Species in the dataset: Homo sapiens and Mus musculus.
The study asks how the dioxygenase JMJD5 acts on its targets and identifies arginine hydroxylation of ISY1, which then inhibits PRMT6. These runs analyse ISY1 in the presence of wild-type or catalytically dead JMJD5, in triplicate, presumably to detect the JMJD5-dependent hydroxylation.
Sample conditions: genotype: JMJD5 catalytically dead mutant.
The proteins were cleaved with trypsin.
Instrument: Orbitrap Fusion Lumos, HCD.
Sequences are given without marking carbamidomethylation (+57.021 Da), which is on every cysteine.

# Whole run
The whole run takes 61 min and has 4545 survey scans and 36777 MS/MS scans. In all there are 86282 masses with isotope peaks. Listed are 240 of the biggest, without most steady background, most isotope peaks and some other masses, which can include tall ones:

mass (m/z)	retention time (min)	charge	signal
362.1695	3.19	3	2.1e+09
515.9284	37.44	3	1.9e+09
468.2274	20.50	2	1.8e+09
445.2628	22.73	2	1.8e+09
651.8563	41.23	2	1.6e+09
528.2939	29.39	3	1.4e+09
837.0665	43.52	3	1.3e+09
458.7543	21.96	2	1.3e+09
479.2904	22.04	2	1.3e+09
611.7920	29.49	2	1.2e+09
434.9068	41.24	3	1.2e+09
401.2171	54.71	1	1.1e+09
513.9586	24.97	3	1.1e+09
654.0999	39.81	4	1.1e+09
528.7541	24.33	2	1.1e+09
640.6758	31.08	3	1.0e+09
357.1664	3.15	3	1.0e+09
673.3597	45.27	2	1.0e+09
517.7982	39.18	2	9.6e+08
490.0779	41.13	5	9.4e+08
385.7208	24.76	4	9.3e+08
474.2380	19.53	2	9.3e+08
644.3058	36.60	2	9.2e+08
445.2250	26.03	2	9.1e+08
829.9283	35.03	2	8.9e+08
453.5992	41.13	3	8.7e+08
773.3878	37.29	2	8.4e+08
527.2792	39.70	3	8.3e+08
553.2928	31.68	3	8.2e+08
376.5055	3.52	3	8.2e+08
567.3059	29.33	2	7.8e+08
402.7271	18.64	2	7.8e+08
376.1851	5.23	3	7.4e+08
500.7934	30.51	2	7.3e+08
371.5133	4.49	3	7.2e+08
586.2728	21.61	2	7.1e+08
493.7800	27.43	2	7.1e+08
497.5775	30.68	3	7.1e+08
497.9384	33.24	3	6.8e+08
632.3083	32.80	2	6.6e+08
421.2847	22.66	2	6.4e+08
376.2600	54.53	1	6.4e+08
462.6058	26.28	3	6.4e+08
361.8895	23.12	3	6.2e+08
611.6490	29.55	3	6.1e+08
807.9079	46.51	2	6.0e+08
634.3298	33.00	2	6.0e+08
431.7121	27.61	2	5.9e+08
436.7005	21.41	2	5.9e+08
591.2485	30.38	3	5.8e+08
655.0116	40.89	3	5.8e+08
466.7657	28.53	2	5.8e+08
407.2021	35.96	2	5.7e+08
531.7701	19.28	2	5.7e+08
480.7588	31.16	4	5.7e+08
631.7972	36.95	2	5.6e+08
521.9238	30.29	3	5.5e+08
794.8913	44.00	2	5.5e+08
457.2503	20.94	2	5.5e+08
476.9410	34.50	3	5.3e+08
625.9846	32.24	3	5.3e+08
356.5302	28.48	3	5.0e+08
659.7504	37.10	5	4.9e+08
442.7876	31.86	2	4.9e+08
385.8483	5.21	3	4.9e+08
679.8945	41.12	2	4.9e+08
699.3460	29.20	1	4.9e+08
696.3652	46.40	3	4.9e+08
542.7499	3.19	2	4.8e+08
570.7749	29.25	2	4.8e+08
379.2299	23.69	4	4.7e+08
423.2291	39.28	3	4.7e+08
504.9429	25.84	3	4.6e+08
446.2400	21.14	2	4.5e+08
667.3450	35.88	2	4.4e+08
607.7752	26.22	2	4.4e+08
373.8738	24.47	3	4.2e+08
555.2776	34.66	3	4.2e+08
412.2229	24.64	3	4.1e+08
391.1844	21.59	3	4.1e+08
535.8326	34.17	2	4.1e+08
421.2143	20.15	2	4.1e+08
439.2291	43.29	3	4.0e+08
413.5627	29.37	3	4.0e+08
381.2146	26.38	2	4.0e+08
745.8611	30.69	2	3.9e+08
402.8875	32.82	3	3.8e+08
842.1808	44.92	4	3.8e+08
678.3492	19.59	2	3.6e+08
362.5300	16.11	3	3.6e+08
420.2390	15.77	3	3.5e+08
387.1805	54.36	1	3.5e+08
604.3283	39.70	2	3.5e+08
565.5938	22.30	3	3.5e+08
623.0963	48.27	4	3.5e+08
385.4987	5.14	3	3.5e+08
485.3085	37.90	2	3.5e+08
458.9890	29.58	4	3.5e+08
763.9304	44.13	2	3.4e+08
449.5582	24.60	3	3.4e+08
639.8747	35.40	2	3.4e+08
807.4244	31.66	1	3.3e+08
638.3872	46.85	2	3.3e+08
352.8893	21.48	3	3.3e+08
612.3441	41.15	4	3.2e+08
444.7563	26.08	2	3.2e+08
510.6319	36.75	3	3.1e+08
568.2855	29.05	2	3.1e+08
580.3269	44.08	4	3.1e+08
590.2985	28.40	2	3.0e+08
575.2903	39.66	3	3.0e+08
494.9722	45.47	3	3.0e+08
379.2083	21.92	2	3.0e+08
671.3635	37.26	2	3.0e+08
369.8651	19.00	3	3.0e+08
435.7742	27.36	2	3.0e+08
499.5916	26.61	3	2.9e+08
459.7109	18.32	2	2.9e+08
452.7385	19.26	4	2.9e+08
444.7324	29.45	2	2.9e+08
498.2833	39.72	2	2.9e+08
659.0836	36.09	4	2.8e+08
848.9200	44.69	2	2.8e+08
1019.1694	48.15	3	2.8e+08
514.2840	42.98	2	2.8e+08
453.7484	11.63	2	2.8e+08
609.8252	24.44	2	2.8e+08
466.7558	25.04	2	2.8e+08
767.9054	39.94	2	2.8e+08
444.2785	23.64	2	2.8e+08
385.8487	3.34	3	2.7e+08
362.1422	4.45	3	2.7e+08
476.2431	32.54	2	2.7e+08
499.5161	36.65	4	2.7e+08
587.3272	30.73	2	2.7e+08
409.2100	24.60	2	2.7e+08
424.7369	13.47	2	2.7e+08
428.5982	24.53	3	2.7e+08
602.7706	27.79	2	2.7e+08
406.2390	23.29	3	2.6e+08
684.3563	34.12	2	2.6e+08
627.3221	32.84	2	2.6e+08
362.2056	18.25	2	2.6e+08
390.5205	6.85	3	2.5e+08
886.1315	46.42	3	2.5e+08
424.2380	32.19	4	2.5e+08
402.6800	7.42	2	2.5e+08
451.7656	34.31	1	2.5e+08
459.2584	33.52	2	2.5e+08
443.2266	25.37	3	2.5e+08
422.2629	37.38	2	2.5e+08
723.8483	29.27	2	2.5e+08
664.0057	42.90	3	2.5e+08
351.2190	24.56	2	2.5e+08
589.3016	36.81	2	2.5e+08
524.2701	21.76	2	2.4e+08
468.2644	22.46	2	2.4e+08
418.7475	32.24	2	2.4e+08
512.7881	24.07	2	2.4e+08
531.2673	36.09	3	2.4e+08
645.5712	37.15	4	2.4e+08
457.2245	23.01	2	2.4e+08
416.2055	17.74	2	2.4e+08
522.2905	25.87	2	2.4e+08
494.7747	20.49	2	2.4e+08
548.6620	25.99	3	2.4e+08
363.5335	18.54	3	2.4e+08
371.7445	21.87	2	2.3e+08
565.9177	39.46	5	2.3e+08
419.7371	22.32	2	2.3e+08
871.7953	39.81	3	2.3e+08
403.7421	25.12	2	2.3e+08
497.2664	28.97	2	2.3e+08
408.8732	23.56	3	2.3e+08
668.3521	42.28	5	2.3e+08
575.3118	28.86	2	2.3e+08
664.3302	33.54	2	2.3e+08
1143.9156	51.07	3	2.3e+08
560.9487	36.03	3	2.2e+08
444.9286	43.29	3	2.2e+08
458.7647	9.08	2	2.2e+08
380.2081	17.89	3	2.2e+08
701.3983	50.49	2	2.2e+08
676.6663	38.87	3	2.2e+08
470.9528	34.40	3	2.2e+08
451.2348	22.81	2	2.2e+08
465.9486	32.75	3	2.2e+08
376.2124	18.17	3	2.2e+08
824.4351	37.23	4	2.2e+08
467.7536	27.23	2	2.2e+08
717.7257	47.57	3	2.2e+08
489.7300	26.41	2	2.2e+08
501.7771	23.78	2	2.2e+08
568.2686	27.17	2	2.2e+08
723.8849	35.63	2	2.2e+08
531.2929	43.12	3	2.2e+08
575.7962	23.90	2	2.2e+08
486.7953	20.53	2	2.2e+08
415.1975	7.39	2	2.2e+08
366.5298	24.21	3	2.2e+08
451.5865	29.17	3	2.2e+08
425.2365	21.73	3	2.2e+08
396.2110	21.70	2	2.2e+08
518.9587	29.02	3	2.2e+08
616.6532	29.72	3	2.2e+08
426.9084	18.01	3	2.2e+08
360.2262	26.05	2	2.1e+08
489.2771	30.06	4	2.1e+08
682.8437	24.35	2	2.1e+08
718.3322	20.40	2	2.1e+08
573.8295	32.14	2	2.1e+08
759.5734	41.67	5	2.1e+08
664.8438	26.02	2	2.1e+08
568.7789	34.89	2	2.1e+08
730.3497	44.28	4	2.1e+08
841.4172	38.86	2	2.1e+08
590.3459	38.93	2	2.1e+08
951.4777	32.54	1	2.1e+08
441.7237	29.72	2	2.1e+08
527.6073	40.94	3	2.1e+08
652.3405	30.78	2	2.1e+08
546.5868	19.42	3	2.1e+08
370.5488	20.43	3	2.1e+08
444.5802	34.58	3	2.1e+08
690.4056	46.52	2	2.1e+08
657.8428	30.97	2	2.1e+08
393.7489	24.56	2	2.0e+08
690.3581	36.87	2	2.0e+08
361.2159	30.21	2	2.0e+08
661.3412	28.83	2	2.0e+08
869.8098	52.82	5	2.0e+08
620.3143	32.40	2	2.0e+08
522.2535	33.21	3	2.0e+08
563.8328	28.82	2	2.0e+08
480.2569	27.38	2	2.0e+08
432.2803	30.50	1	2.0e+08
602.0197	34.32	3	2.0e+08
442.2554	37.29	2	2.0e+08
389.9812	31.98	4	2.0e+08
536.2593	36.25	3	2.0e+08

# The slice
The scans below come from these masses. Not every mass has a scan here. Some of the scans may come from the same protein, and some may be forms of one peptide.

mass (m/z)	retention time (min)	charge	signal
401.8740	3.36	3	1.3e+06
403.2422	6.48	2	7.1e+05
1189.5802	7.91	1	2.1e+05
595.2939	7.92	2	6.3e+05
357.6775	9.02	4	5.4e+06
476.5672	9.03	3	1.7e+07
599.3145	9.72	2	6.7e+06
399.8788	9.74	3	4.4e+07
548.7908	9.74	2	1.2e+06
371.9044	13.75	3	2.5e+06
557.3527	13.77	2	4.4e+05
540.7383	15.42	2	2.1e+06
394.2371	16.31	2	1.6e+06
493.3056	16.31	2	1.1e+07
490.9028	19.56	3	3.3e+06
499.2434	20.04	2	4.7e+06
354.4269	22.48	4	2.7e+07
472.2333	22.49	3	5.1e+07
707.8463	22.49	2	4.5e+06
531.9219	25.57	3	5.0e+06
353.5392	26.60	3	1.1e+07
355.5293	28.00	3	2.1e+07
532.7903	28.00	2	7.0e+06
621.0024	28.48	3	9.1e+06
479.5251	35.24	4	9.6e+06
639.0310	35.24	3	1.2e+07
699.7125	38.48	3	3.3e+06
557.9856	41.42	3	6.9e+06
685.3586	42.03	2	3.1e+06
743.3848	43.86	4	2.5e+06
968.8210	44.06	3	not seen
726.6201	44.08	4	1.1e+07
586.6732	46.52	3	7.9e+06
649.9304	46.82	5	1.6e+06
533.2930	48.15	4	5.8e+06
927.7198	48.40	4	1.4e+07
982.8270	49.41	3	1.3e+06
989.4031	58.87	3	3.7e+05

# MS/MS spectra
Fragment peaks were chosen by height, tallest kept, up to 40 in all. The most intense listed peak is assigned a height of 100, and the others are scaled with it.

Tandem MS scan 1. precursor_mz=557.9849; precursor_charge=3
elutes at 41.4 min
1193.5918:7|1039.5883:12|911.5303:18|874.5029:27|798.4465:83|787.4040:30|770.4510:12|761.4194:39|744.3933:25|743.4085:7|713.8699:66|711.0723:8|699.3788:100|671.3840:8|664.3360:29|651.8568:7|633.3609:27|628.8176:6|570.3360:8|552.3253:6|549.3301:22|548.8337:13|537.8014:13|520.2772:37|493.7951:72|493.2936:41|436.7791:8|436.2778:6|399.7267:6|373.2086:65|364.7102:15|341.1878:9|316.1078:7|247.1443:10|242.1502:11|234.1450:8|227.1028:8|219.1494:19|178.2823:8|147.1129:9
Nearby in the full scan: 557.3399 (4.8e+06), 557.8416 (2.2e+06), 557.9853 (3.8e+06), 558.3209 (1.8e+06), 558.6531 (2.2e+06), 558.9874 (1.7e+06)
Labelled peaks: b7 699.38 | b8 798.45 | y3 373.21 | y6 761.42 | y4 520.28 | y7 874.50 | y5 633.36 | y6-NH3 744.39 | b9 911.53 | a8 770.45 | b10 1039.59 | IQ internal 242.15 | b7-H2O++ 341.19 | y1 147.11 | a7 671.38 | b6 570.34 | PE internal 227.10 | y6-H2O 743.41 | b6-H2O 552.33 | b8++ 399.73
Potential peptides:
1. ARALGTEVIQLFPEK [0.99]
Protein: Apoptosis-inducing factor 1, mitochondrial (AIFM1, O95831)

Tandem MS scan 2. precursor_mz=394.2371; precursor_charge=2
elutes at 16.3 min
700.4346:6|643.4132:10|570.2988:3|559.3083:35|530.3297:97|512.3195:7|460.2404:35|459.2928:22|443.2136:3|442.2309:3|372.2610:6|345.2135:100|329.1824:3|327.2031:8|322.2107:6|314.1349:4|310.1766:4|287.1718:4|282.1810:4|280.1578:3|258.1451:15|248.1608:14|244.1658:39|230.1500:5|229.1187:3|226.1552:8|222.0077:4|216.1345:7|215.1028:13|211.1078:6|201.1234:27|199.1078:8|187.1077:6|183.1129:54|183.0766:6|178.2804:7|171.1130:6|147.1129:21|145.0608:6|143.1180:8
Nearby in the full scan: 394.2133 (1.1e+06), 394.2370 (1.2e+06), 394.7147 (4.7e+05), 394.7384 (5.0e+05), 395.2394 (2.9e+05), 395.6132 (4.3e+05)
Labelled peaks: y5 530.33 | y2 244.17 | y4 459.29 | y1 147.11 | b3 258.15 | y6 643.41 | y2-H2O 226.16 | y5-H2O 512.32 | y6++ 322.21 | y7 700.43 | b2 145.06 | y3 372.26 | y4++ 230.15 | ASK internal 287.17 | b4 329.18
Potential peptides:
1. SGIASKPK [0.99]
Protein: Disks large-associated protein 5 (DLGAP5, Q15398)

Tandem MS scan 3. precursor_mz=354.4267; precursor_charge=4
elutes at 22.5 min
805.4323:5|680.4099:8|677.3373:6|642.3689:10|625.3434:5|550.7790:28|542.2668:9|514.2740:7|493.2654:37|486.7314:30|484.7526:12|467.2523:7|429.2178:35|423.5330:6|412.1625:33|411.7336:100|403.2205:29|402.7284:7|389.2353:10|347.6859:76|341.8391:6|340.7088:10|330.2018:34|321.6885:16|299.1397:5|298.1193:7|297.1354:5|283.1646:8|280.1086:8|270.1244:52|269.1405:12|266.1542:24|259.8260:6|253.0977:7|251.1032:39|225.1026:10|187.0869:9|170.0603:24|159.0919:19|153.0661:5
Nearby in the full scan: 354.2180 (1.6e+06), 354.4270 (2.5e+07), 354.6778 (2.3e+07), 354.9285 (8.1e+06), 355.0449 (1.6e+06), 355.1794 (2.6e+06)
Labelled peaks: y6++ 411.73 | y7++ 493.27 | y5++ 330.20 | b3-H2O 412.16 | y6-NH3++ 403.22 | y8++ 550.78 | immonium W 159.09 | y5-NH3++ 321.69 | y7-NH3++ 484.75 | y5-NH3 642.37 | y8-NH3++ 542.27 | b2-NH3 298.12 | y6-H2O++ 402.73 | b9+++ 423.53 | b2-H2O 297.14 | y6-NH3 805.43
Potential peptides:
1. QWDYYARREK [0.99]
Protein: Pre-mRNA 3'-end-processing factor FIP1 (FIP1L1, Q6UN15)

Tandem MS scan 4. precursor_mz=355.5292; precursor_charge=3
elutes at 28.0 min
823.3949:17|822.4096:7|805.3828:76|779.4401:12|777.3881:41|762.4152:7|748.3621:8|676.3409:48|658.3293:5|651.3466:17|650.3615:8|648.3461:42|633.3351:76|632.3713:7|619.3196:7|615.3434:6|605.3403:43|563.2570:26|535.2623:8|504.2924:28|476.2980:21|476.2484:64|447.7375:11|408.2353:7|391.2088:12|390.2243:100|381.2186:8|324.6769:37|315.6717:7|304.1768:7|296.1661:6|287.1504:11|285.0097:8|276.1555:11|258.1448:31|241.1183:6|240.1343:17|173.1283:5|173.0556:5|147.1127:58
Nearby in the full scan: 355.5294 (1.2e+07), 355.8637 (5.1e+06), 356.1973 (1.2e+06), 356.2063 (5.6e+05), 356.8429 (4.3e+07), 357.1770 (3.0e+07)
Labelled peaks: y6++ 390.22 | y8++ 476.25 | y1 147.11 | b6 676.34 | a6 648.35 | a3 258.14 | FRSL internal 504.29 | y6 779.44 | FRS internal 391.21 | y7++ 447.74 | y2 276.16 | y6-H2O++ 381.22 | y5 632.37 | y6-NH3 762.42 | FR internal 304.18 | y5-NH3 615.34 | GD internal 173.06 | b6-H2O 658.33
Potential peptides:
1. IGDFRSLEK [0.99]
Protein: Apoptosis-inducing factor 1, mitochondrial (AIFM1, O95831)

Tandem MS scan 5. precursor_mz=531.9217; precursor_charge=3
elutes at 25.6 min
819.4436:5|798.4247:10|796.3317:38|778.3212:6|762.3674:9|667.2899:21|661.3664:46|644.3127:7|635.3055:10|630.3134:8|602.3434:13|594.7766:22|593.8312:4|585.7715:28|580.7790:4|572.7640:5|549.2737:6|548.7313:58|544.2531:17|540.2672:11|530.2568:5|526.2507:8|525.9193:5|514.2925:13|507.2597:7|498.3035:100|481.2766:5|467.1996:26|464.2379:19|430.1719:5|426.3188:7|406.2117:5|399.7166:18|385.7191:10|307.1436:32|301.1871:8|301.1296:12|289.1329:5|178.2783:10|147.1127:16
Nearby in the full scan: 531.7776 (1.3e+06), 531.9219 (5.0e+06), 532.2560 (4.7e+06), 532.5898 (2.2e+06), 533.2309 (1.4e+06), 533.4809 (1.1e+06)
Labelled peaks: b4 498.30 | y8++ 548.73 | b5 661.37 | y6 796.33 | y2 307.14 | b9-H2O++ 585.77 | y7++ 467.20 | b9++ 594.78 | y5 667.29 | b7++ 464.24 | b6++ 399.72 | b8++ 544.25 | y1 147.11 | YH internal 301.13 | b10-H2O++ 635.31 | b6 798.42 | p-NH3+++ 526.25 | y4 507.26 | b10++ 644.31 | y6-H2O 778.32 | b4-NH3 481.28 | y3 406.21 | p-H2O+++ 525.92 | y2-H2O 289.13 | YHE internal 430.17
Potential peptides:
1. RLLDYHECTVCK [0.99]
Protein: Zinc finger protein ZFPM2 (ZFPM2, Q8WW38)

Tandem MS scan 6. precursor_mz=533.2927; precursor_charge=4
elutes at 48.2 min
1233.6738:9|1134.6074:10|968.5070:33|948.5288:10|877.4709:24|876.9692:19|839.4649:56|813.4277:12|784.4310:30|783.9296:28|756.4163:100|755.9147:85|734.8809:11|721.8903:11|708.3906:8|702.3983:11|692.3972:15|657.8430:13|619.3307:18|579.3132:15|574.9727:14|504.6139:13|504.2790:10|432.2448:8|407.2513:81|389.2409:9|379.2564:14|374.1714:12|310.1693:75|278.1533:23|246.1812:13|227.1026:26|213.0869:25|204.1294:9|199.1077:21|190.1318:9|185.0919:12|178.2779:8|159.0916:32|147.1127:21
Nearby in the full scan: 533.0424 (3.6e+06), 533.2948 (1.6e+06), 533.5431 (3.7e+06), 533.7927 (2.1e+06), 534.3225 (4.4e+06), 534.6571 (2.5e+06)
Labelled peaks: y12++ isotope 756.42 | y12++ 755.91 | b3 407.25 | b5++ 310.17 | immonium W 159.09 | b13++ isotope 784.43 | b13++ 783.93 | PD internal 213.09 | b14++ isotope 877.47 | y2 278.15 | y1 147.11 | b14++ 876.97 | b5 619.33 | y14+++ 574.97 | a3 379.26 | y12+++ isotope 504.61 | PD-CO internal 185.09 | y13++ 813.43 | b12++ 702.40 | y12+++ 504.28 | b3-H2O 389.24 | b3++ 204.13
Potential peptides:
1. RLHPDPFLRSLAYWVMK with an M+1 precursor [0.99]
Protein: DmX-like protein 2 (DMXL2, Q8TDJ6)

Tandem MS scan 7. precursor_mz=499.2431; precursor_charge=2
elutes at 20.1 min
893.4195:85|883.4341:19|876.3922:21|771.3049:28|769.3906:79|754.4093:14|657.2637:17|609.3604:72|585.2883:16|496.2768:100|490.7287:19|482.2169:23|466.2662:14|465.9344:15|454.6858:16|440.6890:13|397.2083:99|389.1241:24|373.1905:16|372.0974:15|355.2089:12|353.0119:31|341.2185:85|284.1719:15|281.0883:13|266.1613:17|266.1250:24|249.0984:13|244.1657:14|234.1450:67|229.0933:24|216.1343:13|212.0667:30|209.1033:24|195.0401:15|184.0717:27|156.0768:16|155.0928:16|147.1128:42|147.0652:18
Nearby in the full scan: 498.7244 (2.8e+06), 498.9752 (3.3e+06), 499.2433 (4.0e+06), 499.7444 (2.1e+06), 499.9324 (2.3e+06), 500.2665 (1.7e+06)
Labelled peaks: y4 496.28 | y3 397.21 | y6 769.39 | y5 609.36 | y2 234.15 | y1 147.11 | b2-NH3 212.07 | b2 229.09 | b3 389.12 | y7 883.43 | p-NH3++ 490.73 | CIV internal 373.19 | b3-NH3 372.10 | y2-H2O 216.13
Potential peptides:
1. NNCIVYSK [0.99]
Protein: Zinc finger protein ZFPM2 (ZFPM2, Q8WW38)

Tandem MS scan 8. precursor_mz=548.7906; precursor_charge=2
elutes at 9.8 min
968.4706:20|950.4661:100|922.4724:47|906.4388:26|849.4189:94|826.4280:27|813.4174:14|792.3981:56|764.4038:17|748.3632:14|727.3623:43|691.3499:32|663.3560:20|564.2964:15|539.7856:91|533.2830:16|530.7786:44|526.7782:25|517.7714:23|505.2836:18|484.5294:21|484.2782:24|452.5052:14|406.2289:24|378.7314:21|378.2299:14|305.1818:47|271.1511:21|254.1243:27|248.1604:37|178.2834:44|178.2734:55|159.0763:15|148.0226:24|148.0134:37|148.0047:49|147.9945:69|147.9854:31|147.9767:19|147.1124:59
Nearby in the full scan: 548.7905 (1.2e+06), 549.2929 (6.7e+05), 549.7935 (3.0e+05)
Labelled peaks: b10 950.47 | b9 849.42 | p-H2O++ 539.79 | y1 147.11 | b8 792.40 | a10 922.47 | y3 305.18 | y7 727.36 | y2 248.16 | b7 691.35 | b3-NH3 254.12 | y8 826.43 | y4 406.23 | b3 271.15 | a7 663.36 | a5 505.28 | a8 764.40 | b5 533.28 | GT internal 159.08 | y6 564.30
Potential peptides:
1. GGRVYGTTGTK [0.99]
Protein: Pre-mRNA 3'-end-processing factor FIP1 (FIP1L1, Q6UN15)

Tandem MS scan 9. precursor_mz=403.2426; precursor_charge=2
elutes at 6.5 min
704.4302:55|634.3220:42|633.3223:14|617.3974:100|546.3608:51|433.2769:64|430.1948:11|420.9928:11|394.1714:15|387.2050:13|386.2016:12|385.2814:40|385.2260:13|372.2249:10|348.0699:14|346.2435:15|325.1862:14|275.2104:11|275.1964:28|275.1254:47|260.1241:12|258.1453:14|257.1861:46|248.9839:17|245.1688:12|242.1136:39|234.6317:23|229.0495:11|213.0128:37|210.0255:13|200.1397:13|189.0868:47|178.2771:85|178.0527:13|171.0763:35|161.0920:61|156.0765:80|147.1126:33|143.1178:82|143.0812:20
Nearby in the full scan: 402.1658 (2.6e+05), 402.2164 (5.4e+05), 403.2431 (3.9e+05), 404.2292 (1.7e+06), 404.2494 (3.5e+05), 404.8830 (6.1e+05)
Labelled peaks: y6 617.40 | y4 433.28 | a2 161.09 | y7 704.43 | y5 546.36 | b2 189.09 | b3-H2O 242.11 | b2-H2O 171.08 | y1 147.11 | y3 346.24 | AK internal 200.14 | b3 260.12 | y2 275.21
Potential peptides:
1. TSALSAKK [0.99]
Protein: DmX-like protein 2 (DMXL2, Q8TDJ6)

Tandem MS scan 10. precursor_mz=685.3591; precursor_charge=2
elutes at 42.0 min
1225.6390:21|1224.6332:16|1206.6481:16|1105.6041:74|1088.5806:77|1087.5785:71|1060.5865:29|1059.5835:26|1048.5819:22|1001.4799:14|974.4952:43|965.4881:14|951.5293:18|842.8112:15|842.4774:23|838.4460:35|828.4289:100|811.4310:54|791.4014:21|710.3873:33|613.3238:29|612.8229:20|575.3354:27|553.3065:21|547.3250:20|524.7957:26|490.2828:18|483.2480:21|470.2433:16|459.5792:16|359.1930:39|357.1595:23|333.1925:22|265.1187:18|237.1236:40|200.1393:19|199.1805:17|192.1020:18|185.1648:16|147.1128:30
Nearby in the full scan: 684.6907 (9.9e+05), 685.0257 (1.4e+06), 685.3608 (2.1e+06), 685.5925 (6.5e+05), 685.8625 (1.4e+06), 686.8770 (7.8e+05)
Labelled peaks: y9-NH3 1088.58 | y9 1105.60 | a2 237.12 | y6 838.45 | y5 710.39 | y1 147.11 | y8++ 524.80 | y2 333.19 | y8 1048.58 | y9++ 553.31 | y4 547.33 | y7 951.53 | b2 265.12 | y10 1206.65
Potential peptides:
1. YTGPLQYTIWK [0.99]
Protein: E3 ubiquitin-protein ligase TRIM62 (TRIM62, Q9BVG3)
Probable second peptide in the scan: RPIELSDYIHPVCLPDK [z=3] - y3 359.19 | b7 811.43 | y7 828.43 | y8 965.49 | b8 974.50 | b9 1087.58 | b10 1224.63

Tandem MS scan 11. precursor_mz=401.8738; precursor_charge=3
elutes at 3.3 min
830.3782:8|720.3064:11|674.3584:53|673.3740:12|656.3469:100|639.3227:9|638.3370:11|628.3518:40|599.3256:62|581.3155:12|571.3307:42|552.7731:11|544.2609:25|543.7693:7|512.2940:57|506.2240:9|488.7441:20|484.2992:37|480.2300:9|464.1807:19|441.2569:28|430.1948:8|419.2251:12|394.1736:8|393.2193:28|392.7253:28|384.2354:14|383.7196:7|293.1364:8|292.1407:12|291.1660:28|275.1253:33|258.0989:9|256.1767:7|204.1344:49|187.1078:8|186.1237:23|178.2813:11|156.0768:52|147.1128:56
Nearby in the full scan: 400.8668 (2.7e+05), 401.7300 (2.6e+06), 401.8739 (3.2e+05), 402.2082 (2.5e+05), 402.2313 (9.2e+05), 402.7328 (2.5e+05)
Labelled peaks: y1 147.11 | y10-NH3++ 544.26 | y9++ 488.74 | y10++ 552.77 | y9-NH3++ 480.23 | y10-H2O++ 543.77
Potential peptides:
1. VQQGRTGNSEK [0.90]
Protein: Pre-mRNA 3'-end-processing factor FIP1 (FIP1L1, Q6UN15)
Probable second peptide in the scan: RVQGASGK [z=2] - y2 204.13 | b2 256.18 | y3 291.17 | b3 384.24 | y5 419.23 | b4 441.26 | b5 512.29 | b6 599.33 | b7 656.35

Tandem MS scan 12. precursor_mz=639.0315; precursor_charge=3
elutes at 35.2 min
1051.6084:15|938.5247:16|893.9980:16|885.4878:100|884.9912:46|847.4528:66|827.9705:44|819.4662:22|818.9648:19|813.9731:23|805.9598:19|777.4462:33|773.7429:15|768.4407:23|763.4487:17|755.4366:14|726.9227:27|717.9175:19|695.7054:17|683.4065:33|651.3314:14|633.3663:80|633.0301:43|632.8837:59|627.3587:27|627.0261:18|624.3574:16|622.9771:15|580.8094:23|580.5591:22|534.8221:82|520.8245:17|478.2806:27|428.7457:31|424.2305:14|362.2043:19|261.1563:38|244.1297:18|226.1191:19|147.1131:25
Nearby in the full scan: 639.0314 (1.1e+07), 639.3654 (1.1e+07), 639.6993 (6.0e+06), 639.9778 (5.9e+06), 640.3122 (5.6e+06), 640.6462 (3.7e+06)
Labelled peaks: b9++ 534.82 | p-H2O+++ isotope 633.37 | y8 847.45 | b11++ 632.88 | b16++ 884.99 | b15++ 827.97 | p-H2O+++ 633.03 | y2 261.16 | b14++ 777.45 | b12++ 683.41 | b7++ 428.75 | b8++ 478.28 | b13++ 726.92 | y1 147.11 | b14-H2O++ 768.44 | b15-H2O++ isotope 819.47 | b13-H2O++ 717.92 | b15-H2O++ 818.96 | y3 362.20 | y2-NH3 244.13 | b8-NH3 938.52 | b9-NH3 1051.61 | y6 651.33 | y8++ 424.23
Potential peptides:
1. RIRMGLEVIPVTSTTNK [0.99]
Protein: Pre-mRNA 3'-end-processing factor FIP1 (FIP1L1, Q6UN15)

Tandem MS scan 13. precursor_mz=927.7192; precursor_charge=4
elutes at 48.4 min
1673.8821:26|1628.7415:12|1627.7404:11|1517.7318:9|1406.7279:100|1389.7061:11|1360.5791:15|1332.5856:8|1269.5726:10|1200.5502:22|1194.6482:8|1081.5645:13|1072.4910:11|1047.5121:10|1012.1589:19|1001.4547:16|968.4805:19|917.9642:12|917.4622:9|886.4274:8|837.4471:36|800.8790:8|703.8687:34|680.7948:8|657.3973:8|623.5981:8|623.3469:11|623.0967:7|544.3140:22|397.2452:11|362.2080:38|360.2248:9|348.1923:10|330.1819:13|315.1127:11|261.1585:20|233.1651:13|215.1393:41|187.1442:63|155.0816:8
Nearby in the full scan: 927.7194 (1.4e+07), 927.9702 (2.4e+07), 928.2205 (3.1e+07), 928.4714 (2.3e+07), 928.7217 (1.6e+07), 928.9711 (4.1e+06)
Labelled peaks: y12 1406.73 | a2 187.14 | b2 215.14 | b3 362.21 | y15++ 837.45 | y12++ 703.87 | y15 1673.88 | b5-H2O 544.31 | y2 261.16 | y8 968.48 | y9 1081.56 | FLS-H2O internal 330.18 | y16++ isotope 917.96 | y12-NH3 1389.71 | CPG internal 315.11 | FLS internal 348.19 | y3 360.22 | y16++ 917.46 | y10 1194.65 | PG internal 155.08 | b6-H2O 657.40
Potential peptides:
1. TLFLSIPESRSSIEDAQCPGLPDLIEENHVVNK [0.90]
Protein: Disks large-associated protein 5 (DLGAP5, Q15398)

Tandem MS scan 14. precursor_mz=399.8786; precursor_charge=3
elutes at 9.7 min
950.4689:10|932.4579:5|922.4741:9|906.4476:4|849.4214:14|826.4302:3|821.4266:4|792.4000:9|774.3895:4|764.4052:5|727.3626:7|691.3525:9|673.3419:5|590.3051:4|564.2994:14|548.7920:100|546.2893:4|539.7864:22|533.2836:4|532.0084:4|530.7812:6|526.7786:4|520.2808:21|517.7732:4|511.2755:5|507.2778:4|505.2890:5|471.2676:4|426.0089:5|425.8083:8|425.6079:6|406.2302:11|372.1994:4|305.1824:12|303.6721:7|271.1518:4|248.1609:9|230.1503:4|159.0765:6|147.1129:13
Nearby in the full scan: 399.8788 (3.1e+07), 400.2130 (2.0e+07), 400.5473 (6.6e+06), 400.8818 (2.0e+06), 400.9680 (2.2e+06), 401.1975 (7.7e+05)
Compared with scan 8, this peptide measures about 101.05 Da heavier. The two peak together, so the shorter may have broken off the longer in the ion source. Shared peaks include that scan's y1, y2, y3, y4, y6, y7 and y8. Moved by the same mass: that scan's b3 to 372.20 (b4 here), b7 to 792.40 (b8 here), b9 to 950.47 (b10 here).
Labelled peaks: y11++ 548.79 | y11-H2O++ 539.79 | y10++ 520.28 | y6 564.30 | y1 147.11 | y3 305.18 | y4 406.23 | b10 950.47 | b7 691.35 | a10 922.47 | y2 248.16 | b8 792.40 | y7 727.36 | b2 159.08 | a8 764.41 | b7-H2O 673.34 | y10-H2O++ 511.28 | b10-H2O 932.46 | b4 372.20 | y5 507.28 | y6-H2O 546.29 | b8-H2O 774.39 | GGR internal 271.15 | y2-H2O 230.15 | b5 471.27 | y8 826.43
Potential peptides:
1. TGGRVYGTTGTK [0.99]
Protein: Pre-mRNA 3'-end-processing factor FIP1 (FIP1L1, Q6UN15)

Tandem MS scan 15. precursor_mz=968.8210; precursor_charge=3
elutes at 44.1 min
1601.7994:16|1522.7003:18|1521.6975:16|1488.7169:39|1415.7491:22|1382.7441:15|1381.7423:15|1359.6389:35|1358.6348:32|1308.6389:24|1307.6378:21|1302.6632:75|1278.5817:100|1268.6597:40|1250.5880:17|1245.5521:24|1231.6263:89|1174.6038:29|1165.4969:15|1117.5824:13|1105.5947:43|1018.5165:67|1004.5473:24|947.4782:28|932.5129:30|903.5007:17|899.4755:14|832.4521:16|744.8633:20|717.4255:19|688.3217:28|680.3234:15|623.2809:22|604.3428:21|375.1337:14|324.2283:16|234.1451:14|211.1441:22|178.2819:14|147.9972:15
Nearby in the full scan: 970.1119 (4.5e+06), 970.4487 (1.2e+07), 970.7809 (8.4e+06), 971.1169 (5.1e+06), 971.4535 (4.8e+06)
Labelled peaks: b11 1278.58 | y12 1231.63 | y13 1302.66 | y9 1018.52 | b13 1488.72 | y11 1174.60 | y8 947.48 | b12++ 688.32 | LP internal 211.14 | y14 1415.75 | y5 604.34 | b13++ 744.86 | y6 717.43 | a11 1250.59 | y7 832.45 | b14 1601.80 | LPL internal 324.23 | b10 1165.50 | b3 375.13 | y10 1117.58
Potential peptides:
1. VDCLSSERMSLPLLAGGVADDINTNKK with an M+1 precursor [0.90]
Protein: Disks large-associated protein 5 (DLGAP5, Q15398)

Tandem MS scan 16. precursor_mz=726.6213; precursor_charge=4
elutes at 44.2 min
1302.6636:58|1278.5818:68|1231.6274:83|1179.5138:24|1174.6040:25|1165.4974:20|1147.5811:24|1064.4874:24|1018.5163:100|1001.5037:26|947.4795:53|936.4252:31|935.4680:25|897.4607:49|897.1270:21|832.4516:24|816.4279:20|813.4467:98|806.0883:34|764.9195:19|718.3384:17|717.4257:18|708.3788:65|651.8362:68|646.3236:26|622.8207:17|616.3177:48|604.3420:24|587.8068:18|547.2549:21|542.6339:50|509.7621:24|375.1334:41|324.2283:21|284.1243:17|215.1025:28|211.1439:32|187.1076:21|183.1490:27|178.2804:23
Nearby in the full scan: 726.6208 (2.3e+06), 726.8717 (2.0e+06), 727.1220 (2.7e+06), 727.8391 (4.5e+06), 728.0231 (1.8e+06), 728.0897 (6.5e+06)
Labelled peaks: y9 1018.52 | y16++ 813.45 | y12 1231.63 | y13++ 651.84 | b11 1278.58 | y14++ 708.38 | y13 1302.66 | y8 947.48 | y16+++ 542.63 | y25+++ isotope 897.46 | y12++ 616.32 | b3 375.13 | y23+++ 806.09 | LP internal 211.14 | b2 215.10 | LP-CO internal 183.15 | y11 1174.60 | y26+++ 935.47 | y9++ 509.76 | y5 604.34 | y7 832.45 | a2 187.11 | LPL internal 324.23 | y25+++ 897.13 | b10 1165.50 | y15++ 764.92 | y6 717.43 | y11++ 587.81
Potential peptides:
1. VDCLSSERMSLPLLAGGVADDINTNKK [0.99]
Protein: Disks large-associated protein 5 (DLGAP5, Q15398)

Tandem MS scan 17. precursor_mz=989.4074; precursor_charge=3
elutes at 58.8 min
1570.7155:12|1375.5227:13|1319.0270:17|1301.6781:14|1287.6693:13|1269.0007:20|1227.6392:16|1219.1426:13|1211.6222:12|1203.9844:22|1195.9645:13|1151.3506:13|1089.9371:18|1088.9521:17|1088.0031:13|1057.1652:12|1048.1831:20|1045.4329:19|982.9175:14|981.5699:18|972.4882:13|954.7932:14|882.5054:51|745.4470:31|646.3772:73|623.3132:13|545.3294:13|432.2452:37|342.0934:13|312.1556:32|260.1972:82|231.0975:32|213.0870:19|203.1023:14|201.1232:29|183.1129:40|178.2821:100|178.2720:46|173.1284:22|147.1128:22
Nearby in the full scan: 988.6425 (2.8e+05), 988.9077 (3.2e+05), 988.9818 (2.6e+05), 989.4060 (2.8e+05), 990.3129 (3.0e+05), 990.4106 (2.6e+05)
Labelled peaks: y2 260.20 | y6 646.38 | y8 882.51 | b2-H2O 183.11 | y4 432.25 | b3-H2O 312.16 | TE internal 231.10 | y7 745.45 | b2 201.12 | y22++ 1203.98 | a2 173.13 | y1 147.11 | y19++ 1045.43 | TE-H2O internal 213.09 | y9 981.57 | y20++ 1088.95 | y24++ 1319.03 | TE-CO internal 203.10 | y5 545.33 | y11 1211.62 | y14 1570.72
Potential peptides:
1. VTETEDDSDSDSDDDEDDVHVTIGDIK [0.99]
Protein: Pre-mRNA 3'-end-processing factor FIP1 (FIP1L1, Q6UN15)

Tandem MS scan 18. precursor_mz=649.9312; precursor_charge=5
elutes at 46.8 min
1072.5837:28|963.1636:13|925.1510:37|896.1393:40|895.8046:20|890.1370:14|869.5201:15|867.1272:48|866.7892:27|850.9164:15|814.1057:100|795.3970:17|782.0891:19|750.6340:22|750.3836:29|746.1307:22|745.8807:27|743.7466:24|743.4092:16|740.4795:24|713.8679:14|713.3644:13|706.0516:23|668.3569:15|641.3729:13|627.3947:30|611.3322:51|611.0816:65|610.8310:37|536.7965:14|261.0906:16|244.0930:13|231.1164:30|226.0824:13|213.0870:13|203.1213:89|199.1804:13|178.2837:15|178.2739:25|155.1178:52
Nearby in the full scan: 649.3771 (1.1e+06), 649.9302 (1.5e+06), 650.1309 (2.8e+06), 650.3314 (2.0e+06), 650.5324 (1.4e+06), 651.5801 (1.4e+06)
Labelled peaks: y21+++ 814.11 | a2 203.12 | y23+++ isotope 867.13 | y24+++ isotope 896.14 | b2 231.12 | y6 627.39 | y23+++ 866.79 | y7 740.48 | y19+++ isotope 743.75 | y24+++ 895.80 | y19+++ 743.41 | y8 869.52
Potential peptides:
1. VMENSSGTPDILTRHFTIDDFEIGRPLGK [0.90]
Protein: Aurora kinase B (AURKB, Q96GD4)

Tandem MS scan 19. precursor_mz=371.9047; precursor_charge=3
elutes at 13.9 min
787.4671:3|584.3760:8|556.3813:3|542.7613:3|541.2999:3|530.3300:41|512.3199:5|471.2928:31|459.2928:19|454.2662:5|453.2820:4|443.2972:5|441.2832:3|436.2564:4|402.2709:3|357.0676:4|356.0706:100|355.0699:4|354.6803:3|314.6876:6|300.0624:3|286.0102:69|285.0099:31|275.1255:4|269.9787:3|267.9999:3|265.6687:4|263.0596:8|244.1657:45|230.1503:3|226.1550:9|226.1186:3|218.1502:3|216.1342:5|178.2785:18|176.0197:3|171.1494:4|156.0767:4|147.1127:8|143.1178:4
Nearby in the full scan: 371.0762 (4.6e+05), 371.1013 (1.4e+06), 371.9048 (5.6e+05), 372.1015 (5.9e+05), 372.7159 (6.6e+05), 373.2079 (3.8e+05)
Against scan 2, this peptide measures about 326.23 Da heavier. The peaks in common include that scan's y1, y2, y4, y4++ and y5. Shifted by that mass: scan 2's b2 to 471.29 (b5 here), b3 to 584.38 (b6 here).
Labelled peaks: y2 244.17 | y5 530.33 | b5 471.29 | y4 459.29 | y2-H2O 226.16 | b6 584.38 | y1 147.11 | b5-NH3 454.27 | y5-H2O 512.32 | a5 443.30 | y5++ 265.67 | b5-H2O 453.28 | y8 787.47 | y4++ 230.15 | a6 556.38 | y4-H2O 441.28
Potential peptides:
1. KVVSGIASKPK [0.99]
Protein: Disks large-associated protein 5 (DLGAP5, Q15398)

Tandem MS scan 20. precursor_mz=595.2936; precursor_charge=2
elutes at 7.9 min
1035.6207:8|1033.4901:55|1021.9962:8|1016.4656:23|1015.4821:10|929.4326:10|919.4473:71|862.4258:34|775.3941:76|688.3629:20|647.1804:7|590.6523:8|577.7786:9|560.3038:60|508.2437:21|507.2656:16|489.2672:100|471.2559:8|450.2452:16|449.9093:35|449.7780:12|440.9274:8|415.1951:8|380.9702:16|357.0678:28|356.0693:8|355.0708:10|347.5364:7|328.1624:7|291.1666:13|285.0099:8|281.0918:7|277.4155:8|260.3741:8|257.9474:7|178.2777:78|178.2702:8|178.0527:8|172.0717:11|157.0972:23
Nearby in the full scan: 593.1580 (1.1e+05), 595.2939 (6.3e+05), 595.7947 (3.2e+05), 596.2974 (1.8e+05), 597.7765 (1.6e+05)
Labelled peaks: y5 489.27 | y8 775.39 | y10 919.45 | y6 560.30 | y11 1033.49 | y9 862.43 | b2 157.10 | y11-NH3 1016.47 | y11-H2O++ 508.24 | y7 688.36 | y3 291.17 | NG internal 172.07 | y11-H2O 1015.48 | y5-H2O 471.26 | b5 415.20 | b4 328.16
Potential peptides:
1. GVNGSSQAPTSGK [0.99]
Protein: Zinc finger protein ZFPM2 (ZFPM2, Q8WW38)

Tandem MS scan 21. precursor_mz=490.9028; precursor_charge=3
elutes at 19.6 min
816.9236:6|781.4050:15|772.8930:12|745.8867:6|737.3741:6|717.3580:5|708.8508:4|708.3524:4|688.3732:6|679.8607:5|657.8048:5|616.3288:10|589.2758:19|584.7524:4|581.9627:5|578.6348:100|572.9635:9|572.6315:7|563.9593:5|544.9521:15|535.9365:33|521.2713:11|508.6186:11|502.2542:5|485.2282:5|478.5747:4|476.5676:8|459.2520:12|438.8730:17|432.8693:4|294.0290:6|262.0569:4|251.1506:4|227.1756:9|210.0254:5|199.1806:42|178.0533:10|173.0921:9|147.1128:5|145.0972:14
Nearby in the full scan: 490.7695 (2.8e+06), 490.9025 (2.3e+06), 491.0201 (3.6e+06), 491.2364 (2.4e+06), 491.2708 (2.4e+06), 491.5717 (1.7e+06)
Labelled peaks: y11++ 589.28 | y12+++ 438.87 | y5-NH3 502.25 | y12++ 657.80 | y1 147.11 | p-NH3+++ 485.23
Potential peptides:
1. [+43.0058]-LHSDQDRGDGSLK [0.40]
2. none of these [0.60]
Protein: Cadherin-6 (CDH6, P55285), if the peptide is right

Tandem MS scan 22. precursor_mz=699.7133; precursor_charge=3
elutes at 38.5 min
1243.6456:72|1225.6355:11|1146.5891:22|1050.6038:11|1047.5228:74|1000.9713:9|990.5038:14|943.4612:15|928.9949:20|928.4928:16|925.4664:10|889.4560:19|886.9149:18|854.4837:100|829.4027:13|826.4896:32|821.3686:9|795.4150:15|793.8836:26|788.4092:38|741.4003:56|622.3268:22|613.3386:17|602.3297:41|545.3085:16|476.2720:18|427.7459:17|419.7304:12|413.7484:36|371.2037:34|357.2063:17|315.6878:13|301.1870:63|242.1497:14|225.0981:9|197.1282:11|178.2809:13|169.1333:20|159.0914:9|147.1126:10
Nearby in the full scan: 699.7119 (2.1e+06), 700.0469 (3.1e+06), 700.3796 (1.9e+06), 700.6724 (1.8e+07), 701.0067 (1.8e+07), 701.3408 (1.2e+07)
Labelled peaks: b7 854.48 | y10 1047.52 | y12 1243.65 | y3 301.19 | b6 741.40 | y6 602.33 | y7 788.41 | b6++ 371.20 | a7 826.49 | y11 1146.59 | y12++ 622.33 | y17++ isotope 928.99 | PV-CO internal 169.13 | y8 889.46 | b8++ 476.27 | b5 613.34 | b7++ 427.75 | y17++ 928.49 | y5 545.31 | b2 242.15 | y9 990.50 | b9 1050.60 | PV internal 197.13 | y12-H2O 1225.64 | y1 147.11 | immonium W 159.09
Potential peptides:
1. IQSRQQLPVGTTWGPFPGK [0.99]
Protein: Zinc finger protein ZFPM2 (ZFPM2, Q8WW38)

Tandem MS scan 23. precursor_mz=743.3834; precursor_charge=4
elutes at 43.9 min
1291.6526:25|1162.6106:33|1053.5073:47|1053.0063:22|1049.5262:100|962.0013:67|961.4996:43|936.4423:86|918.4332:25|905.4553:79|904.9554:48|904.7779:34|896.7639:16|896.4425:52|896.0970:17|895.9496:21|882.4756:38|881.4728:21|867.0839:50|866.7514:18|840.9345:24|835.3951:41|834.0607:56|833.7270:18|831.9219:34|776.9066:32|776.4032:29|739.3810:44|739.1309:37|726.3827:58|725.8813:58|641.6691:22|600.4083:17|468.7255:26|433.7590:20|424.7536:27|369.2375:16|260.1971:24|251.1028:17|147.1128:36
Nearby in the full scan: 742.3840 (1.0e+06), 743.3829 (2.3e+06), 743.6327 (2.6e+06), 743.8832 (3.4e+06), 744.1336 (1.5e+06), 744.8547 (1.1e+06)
Labelled peaks: b9 1049.53 | b8 936.44 | y15++ isotope 905.46 | y16++ isotope 962.00 | y12++ isotope 726.38 | y12++ 725.88 | y15-NH3++ 896.44 | b22+++ isotope 867.08 | y15++ 904.96 | b18++ isotope 1053.51 | p-NH3++++ isotope 739.38 | y16++ 961.50 | b7 835.40 | p-NH3++++ 739.13 | y1 147.11 | y14-NH3++ 831.92 | b10 1162.61 | y13++ isotope 776.91 | y13++ 776.40 | y7-H2O++ 424.75 | b8++ 468.73 | b11 1291.65 | b8-H2O 918.43 | y2 260.20 | b18++ 1053.01 | y15-H2O++ 895.95 | y7++ 433.76 | b22+++ 866.75 | b21+++ 833.73 | a2 251.10 | y5 600.41 | y6++ 369.24
Potential peptides:
1. DYTRALDTLLEQTPKEDDEHQVIIK [0.99]
Protein: DmX-like protein 2 (DMXL2, Q8TDJ6)

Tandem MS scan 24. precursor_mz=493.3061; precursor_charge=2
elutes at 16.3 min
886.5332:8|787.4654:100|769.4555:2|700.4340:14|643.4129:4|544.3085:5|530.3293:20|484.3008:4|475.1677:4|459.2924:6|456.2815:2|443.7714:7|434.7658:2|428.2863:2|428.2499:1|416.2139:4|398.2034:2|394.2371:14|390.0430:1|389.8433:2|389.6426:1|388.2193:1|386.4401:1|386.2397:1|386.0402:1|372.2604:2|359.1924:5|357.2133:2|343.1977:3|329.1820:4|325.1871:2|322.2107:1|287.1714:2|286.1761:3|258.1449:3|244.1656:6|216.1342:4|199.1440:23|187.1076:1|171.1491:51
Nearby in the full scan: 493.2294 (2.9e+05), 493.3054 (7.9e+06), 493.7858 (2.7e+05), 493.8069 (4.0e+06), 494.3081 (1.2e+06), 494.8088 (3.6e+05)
Against scan 19, the neutral mass is about 128.09 Da lighter. The peaks in common include scan 19's y2, y4, y5 and y8. Shifted by that mass: that scan's b5 to 343.20 (b4 here), b6 to 456.28 (b5 here).
Labelled peaks: y8 787.47 | a2 171.15 | b2 199.14 | y5 530.33 | y7 700.43 | y8++ 394.24 | y9 886.53 | y9++ 443.77 | y2 244.17 | y4 459.29 | p-H2O++ 484.30 | y6 643.41 | SK internal 216.13 | SGIA internal 329.18 | b3 286.18 | SGI internal 258.14 | b4 343.20 | y3 372.26 | ASK internal 287.17 | b4-H2O 325.19 | VSGI internal 357.21 | y8-H2O 769.46 | a5 428.29 | b5 456.28 | y9-H2O++ 434.77 | y6++ 322.21 | VS internal 187.11
Potential peptides:
1. VVSGIASKPK [0.99]
Protein: Disks large-associated protein 5 (DLGAP5, Q15398)

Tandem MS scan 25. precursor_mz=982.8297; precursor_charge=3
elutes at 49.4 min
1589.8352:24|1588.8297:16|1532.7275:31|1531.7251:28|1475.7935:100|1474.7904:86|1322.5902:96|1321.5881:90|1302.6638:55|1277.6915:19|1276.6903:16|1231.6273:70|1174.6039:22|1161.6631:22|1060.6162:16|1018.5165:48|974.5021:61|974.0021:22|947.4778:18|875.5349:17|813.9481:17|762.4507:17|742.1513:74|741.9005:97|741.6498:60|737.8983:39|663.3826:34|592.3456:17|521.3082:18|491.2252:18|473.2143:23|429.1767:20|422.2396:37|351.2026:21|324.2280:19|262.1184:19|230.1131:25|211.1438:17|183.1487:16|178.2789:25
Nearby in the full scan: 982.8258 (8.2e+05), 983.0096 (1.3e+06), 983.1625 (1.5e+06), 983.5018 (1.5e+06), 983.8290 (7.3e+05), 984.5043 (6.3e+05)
Labelled peaks: no assignments
Potential peptides: no reliable match

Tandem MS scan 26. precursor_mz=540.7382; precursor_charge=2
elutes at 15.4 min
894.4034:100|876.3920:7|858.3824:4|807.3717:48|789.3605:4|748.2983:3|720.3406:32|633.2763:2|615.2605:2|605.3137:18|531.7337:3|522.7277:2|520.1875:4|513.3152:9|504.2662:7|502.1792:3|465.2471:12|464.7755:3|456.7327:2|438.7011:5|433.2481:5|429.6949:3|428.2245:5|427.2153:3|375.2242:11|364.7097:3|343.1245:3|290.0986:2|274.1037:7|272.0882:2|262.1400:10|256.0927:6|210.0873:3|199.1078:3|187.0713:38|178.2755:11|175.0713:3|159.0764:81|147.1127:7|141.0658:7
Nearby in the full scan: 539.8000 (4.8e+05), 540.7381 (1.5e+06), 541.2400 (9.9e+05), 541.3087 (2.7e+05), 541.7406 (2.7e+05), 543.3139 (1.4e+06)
Labelled peaks: y8 894.40 | a2 159.08 | y7 807.37 | b2 187.07 | y6 720.34 | y5 605.31 | y3 375.22 | y2 262.14 | b3 274.10 | y1 147.11 | y8-H2O 876.39 | y4 504.27 | b3-H2O 256.09 | y8-H2O++ 438.70 | y7-H2O 789.36 | p-H2O++ 531.73 | b4-H2O 343.12 | SS internal 175.07 | SSD-H2O internal 272.09 | SSD internal 290.10
Potential peptides:
1. DASSDTELDK [0.99]
Protein: Zinc finger protein ZFPM2 (ZFPM2, Q8WW38)

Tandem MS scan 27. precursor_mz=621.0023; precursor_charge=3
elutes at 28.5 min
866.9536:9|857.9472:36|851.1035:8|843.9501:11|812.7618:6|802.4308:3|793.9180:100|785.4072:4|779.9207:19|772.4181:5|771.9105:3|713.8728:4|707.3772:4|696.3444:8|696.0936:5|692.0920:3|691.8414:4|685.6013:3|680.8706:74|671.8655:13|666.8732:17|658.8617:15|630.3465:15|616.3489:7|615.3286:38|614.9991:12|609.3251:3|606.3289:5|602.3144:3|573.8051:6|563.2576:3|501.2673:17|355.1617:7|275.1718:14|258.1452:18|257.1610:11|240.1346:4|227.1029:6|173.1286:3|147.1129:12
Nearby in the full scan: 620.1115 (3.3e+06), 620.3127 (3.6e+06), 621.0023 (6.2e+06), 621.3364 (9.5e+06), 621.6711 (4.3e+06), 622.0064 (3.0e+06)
Labelled peaks: b14++ 793.92 | b12++ 680.87 | p-NH3+++ 615.33 | b15++ 857.95 | y2-NH3 258.15 | y4 501.27 | b11++ 630.35 | y2 275.17 | b12-H2O++ 671.87 | p-H2O+++ 615.00 | y1 147.11 | y15-H2O++ 843.95 | y2-H2O 257.16 | PEQ internal 355.16 | PE internal 227.10 | b10++ 573.81 | y7 772.42 | b14-NH3++ 785.41 | b4 563.26 | y5 602.31
Potential peptides:
1. RYNERISGLGLTPEQK [0.90]
Protein: Apoptosis-inducing factor 1, mitochondrial (AIFM1, O95831)

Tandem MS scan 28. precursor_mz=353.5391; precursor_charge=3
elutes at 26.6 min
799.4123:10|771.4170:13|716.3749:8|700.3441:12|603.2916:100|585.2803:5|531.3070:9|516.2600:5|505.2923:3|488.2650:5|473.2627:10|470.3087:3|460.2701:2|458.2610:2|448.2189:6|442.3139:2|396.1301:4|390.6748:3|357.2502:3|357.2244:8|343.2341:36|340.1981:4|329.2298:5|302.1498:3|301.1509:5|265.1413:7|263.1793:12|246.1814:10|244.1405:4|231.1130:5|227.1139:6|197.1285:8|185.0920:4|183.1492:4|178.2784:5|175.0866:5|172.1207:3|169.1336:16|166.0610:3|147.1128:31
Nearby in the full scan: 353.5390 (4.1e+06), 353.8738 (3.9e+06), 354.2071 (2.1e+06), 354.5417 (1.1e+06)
Labelled peaks: y3 343.23 | y1 147.11 | y8++ 473.26 | y2 246.18 | b3 357.22 | b6 716.37 | SRLM internal 488.27 | RLMD internal 516.26 | a3 329.23 | b3-NH3 340.20 | b4 470.31 | y3++ 172.12 | a4 442.31 | y4 458.26
Potential peptides:
1. LSRLMDPVK [0.99]
Protein: DmX-like protein 2 (DMXL2, Q8TDJ6)

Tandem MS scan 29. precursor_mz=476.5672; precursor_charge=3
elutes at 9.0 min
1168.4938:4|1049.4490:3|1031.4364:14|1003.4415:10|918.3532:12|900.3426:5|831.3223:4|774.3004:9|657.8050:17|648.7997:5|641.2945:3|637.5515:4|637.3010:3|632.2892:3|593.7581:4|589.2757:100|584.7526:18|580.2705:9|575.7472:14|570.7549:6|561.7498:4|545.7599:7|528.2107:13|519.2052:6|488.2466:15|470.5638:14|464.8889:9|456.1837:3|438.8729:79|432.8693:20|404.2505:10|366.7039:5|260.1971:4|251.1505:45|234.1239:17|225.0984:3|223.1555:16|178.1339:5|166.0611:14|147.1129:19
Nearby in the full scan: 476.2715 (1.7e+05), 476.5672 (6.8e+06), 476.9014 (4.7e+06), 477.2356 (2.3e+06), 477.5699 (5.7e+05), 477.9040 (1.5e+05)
Labelled peaks: y11++ 589.28 | y12+++ 438.87 | b2 251.15 | y1 147.11 | b11++ 584.75 | y12++ 657.81 | a2 223.16 | y9++ 488.25 | b11-H2O++ 575.75 | p-H2O+++ 470.56 | y4 404.25 | y11-H2O++ 580.27 | y10++ 545.76 | y12-H2O++ 648.80 | y7++ 366.70 | y2 260.20 | b11 1168.49 | b12-H2O++ 632.29 | HS internal 225.10 | b12++ 641.29
Potential peptides:
1. LHSDQDRGDGSLK [0.99]
Protein: Cadherin-6 (CDH6, P55285)

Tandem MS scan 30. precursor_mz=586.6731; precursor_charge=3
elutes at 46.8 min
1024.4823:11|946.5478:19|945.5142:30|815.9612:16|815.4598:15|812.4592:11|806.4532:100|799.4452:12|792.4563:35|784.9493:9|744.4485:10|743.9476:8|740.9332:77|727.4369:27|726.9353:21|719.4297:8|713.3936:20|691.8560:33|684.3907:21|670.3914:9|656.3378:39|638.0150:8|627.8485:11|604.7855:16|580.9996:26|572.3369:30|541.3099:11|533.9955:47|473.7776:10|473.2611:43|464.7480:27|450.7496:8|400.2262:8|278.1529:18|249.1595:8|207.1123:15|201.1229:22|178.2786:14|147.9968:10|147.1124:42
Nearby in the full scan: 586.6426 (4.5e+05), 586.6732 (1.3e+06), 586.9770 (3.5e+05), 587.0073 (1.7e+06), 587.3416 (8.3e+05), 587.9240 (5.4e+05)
Labelled peaks: b14++ 806.45 | b13++ 740.93 | y14+++ 534.00 | y1 147.11 | p-NH3+++ 581.00 | b12++ 684.39 | b6 713.39 | y8 946.55 | y2 278.15 | b11++ 627.85 | b7 812.46 | b4 541.31 | y8++ 473.78 | y6-NH3 744.45 | y13++ 743.95
Potential peptides:
1. [+43.0058]-DLIRTAVGQTRLLMK [0.65]
2. none of these [0.35]
Protein: Disks large-associated protein 5 (DLGAP5, Q15398), if the peptide is right

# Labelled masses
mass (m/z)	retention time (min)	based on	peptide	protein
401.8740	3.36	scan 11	VQQGRTGNSEK	FIP1L1
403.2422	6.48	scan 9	TSALSAKK	DMXL2
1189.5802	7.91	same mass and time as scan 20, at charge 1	GVNGSSQAPTSGK	ZFPM2
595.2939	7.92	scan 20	GVNGSSQAPTSGK	ZFPM2
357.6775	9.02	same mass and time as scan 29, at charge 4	LHSDQDRGDGSLK	CDH6
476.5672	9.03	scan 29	LHSDQDRGDGSLK	CDH6
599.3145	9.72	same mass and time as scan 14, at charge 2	TGGRVYGTTGTK	FIP1L1
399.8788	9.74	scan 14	TGGRVYGTTGTK	FIP1L1
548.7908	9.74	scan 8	GGRVYGTTGTK	FIP1L1
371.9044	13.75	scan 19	KVVSGIASKPK	DLGAP5
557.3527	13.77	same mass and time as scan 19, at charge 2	KVVSGIASKPK	DLGAP5
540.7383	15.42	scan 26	DASSDTELDK	ZFPM2
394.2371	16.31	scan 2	SGIASKPK	DLGAP5
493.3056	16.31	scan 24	VVSGIASKPK	DLGAP5
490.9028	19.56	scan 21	[+43.0058]-LHSDQDRGDGSLK (only a guess)	CDH6, if the peptide is right
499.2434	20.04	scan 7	NNCIVYSK	ZFPM2
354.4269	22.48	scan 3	QWDYYARREK	FIP1L1
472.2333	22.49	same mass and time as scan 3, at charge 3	QWDYYARREK	FIP1L1
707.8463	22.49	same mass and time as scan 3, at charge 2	QWDYYARREK	FIP1L1
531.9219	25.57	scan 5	RLLDYHECTVCK	ZFPM2
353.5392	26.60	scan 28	LSRLMDPVK	DMXL2
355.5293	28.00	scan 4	IGDFRSLEK	AIFM1
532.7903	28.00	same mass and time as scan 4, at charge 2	IGDFRSLEK	AIFM1
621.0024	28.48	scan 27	RYNERISGLGLTPEQK	AIFM1
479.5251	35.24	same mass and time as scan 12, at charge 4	RIRMGLEVIPVTSTTNK	FIP1L1
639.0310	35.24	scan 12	RIRMGLEVIPVTSTTNK	FIP1L1
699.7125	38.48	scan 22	IQSRQQLPVGTTWGPFPGK	ZFPM2
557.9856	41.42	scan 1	ARALGTEVIQLFPEK	AIFM1
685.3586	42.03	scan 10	YTGPLQYTIWK	TRIM62
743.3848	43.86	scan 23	DYTRALDTLLEQTPKEDDEHQVIIK	DMXL2
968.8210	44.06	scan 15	VDCLSSERMSLPLLAGGVADDINTNKK with an M+1 precursor	DLGAP5
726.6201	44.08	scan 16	VDCLSSERMSLPLLAGGVADDINTNKK	DLGAP5
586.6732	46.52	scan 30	[+43.0058]-DLIRTAVGQTRLLMK (uncertain)	DLGAP5, if the peptide is right
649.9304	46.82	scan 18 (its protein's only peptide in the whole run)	VMENSSGTPDILTRHFTIDDFEIGRPLGK	AURKB (rests on one peptide)
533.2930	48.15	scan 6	RLHPDPFLRSLAYWVMK with an M+1 precursor	DMXL2
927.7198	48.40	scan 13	TLFLSIPESRSSIEDAQCPGLPDLIEENHVVNK	DLGAP5
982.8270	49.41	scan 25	unassigned	-
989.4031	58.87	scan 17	VTETEDDSDSDSDDDEDDVHVTIGDIK	FIP1L1

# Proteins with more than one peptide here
- Scans 1, 4 and 27: 3 peptides of Apoptosis-inducing factor 1, mitochondrial (AIFM1, O95831). These scans cover residues 94-109, 287-295 and 323-337 of its 613 residues.
- Scans 2, 13, 15, 16, 19 and 24: 5 peptides of Disks large-associated protein 5 (DLGAP5, Q15398). These scans cover residues 553-563, 679-711 and 716-742 of its 846 residues. Scan 30 may belong here too.
- Scans 3, 8, 11, 12, 14 and 17: 6 peptides of Pre-mRNA 3'-end-processing factor FIP1 (FIP1L1, Q6UN15). These scans cover residues 78-104, 124-135, 194-210, 236-246 and 450-459 of its 594 residues.
- Scans 5, 7, 20, 22 and 26: 5 peptides of Zinc finger protein ZFPM2 (ZFPM2, Q8WW38). These scans cover residues 114-132, 170-177, 431-440, 849-860 and 1107-1119 of its 1151 residues.
- Scans 6, 9, 23 and 28: 4 peptides of DmX-like protein 2 (DMXL2, Q8TDJ6). These scans cover residues 689-697, 1790-1831 and 1914-1921 of its 3036 residues.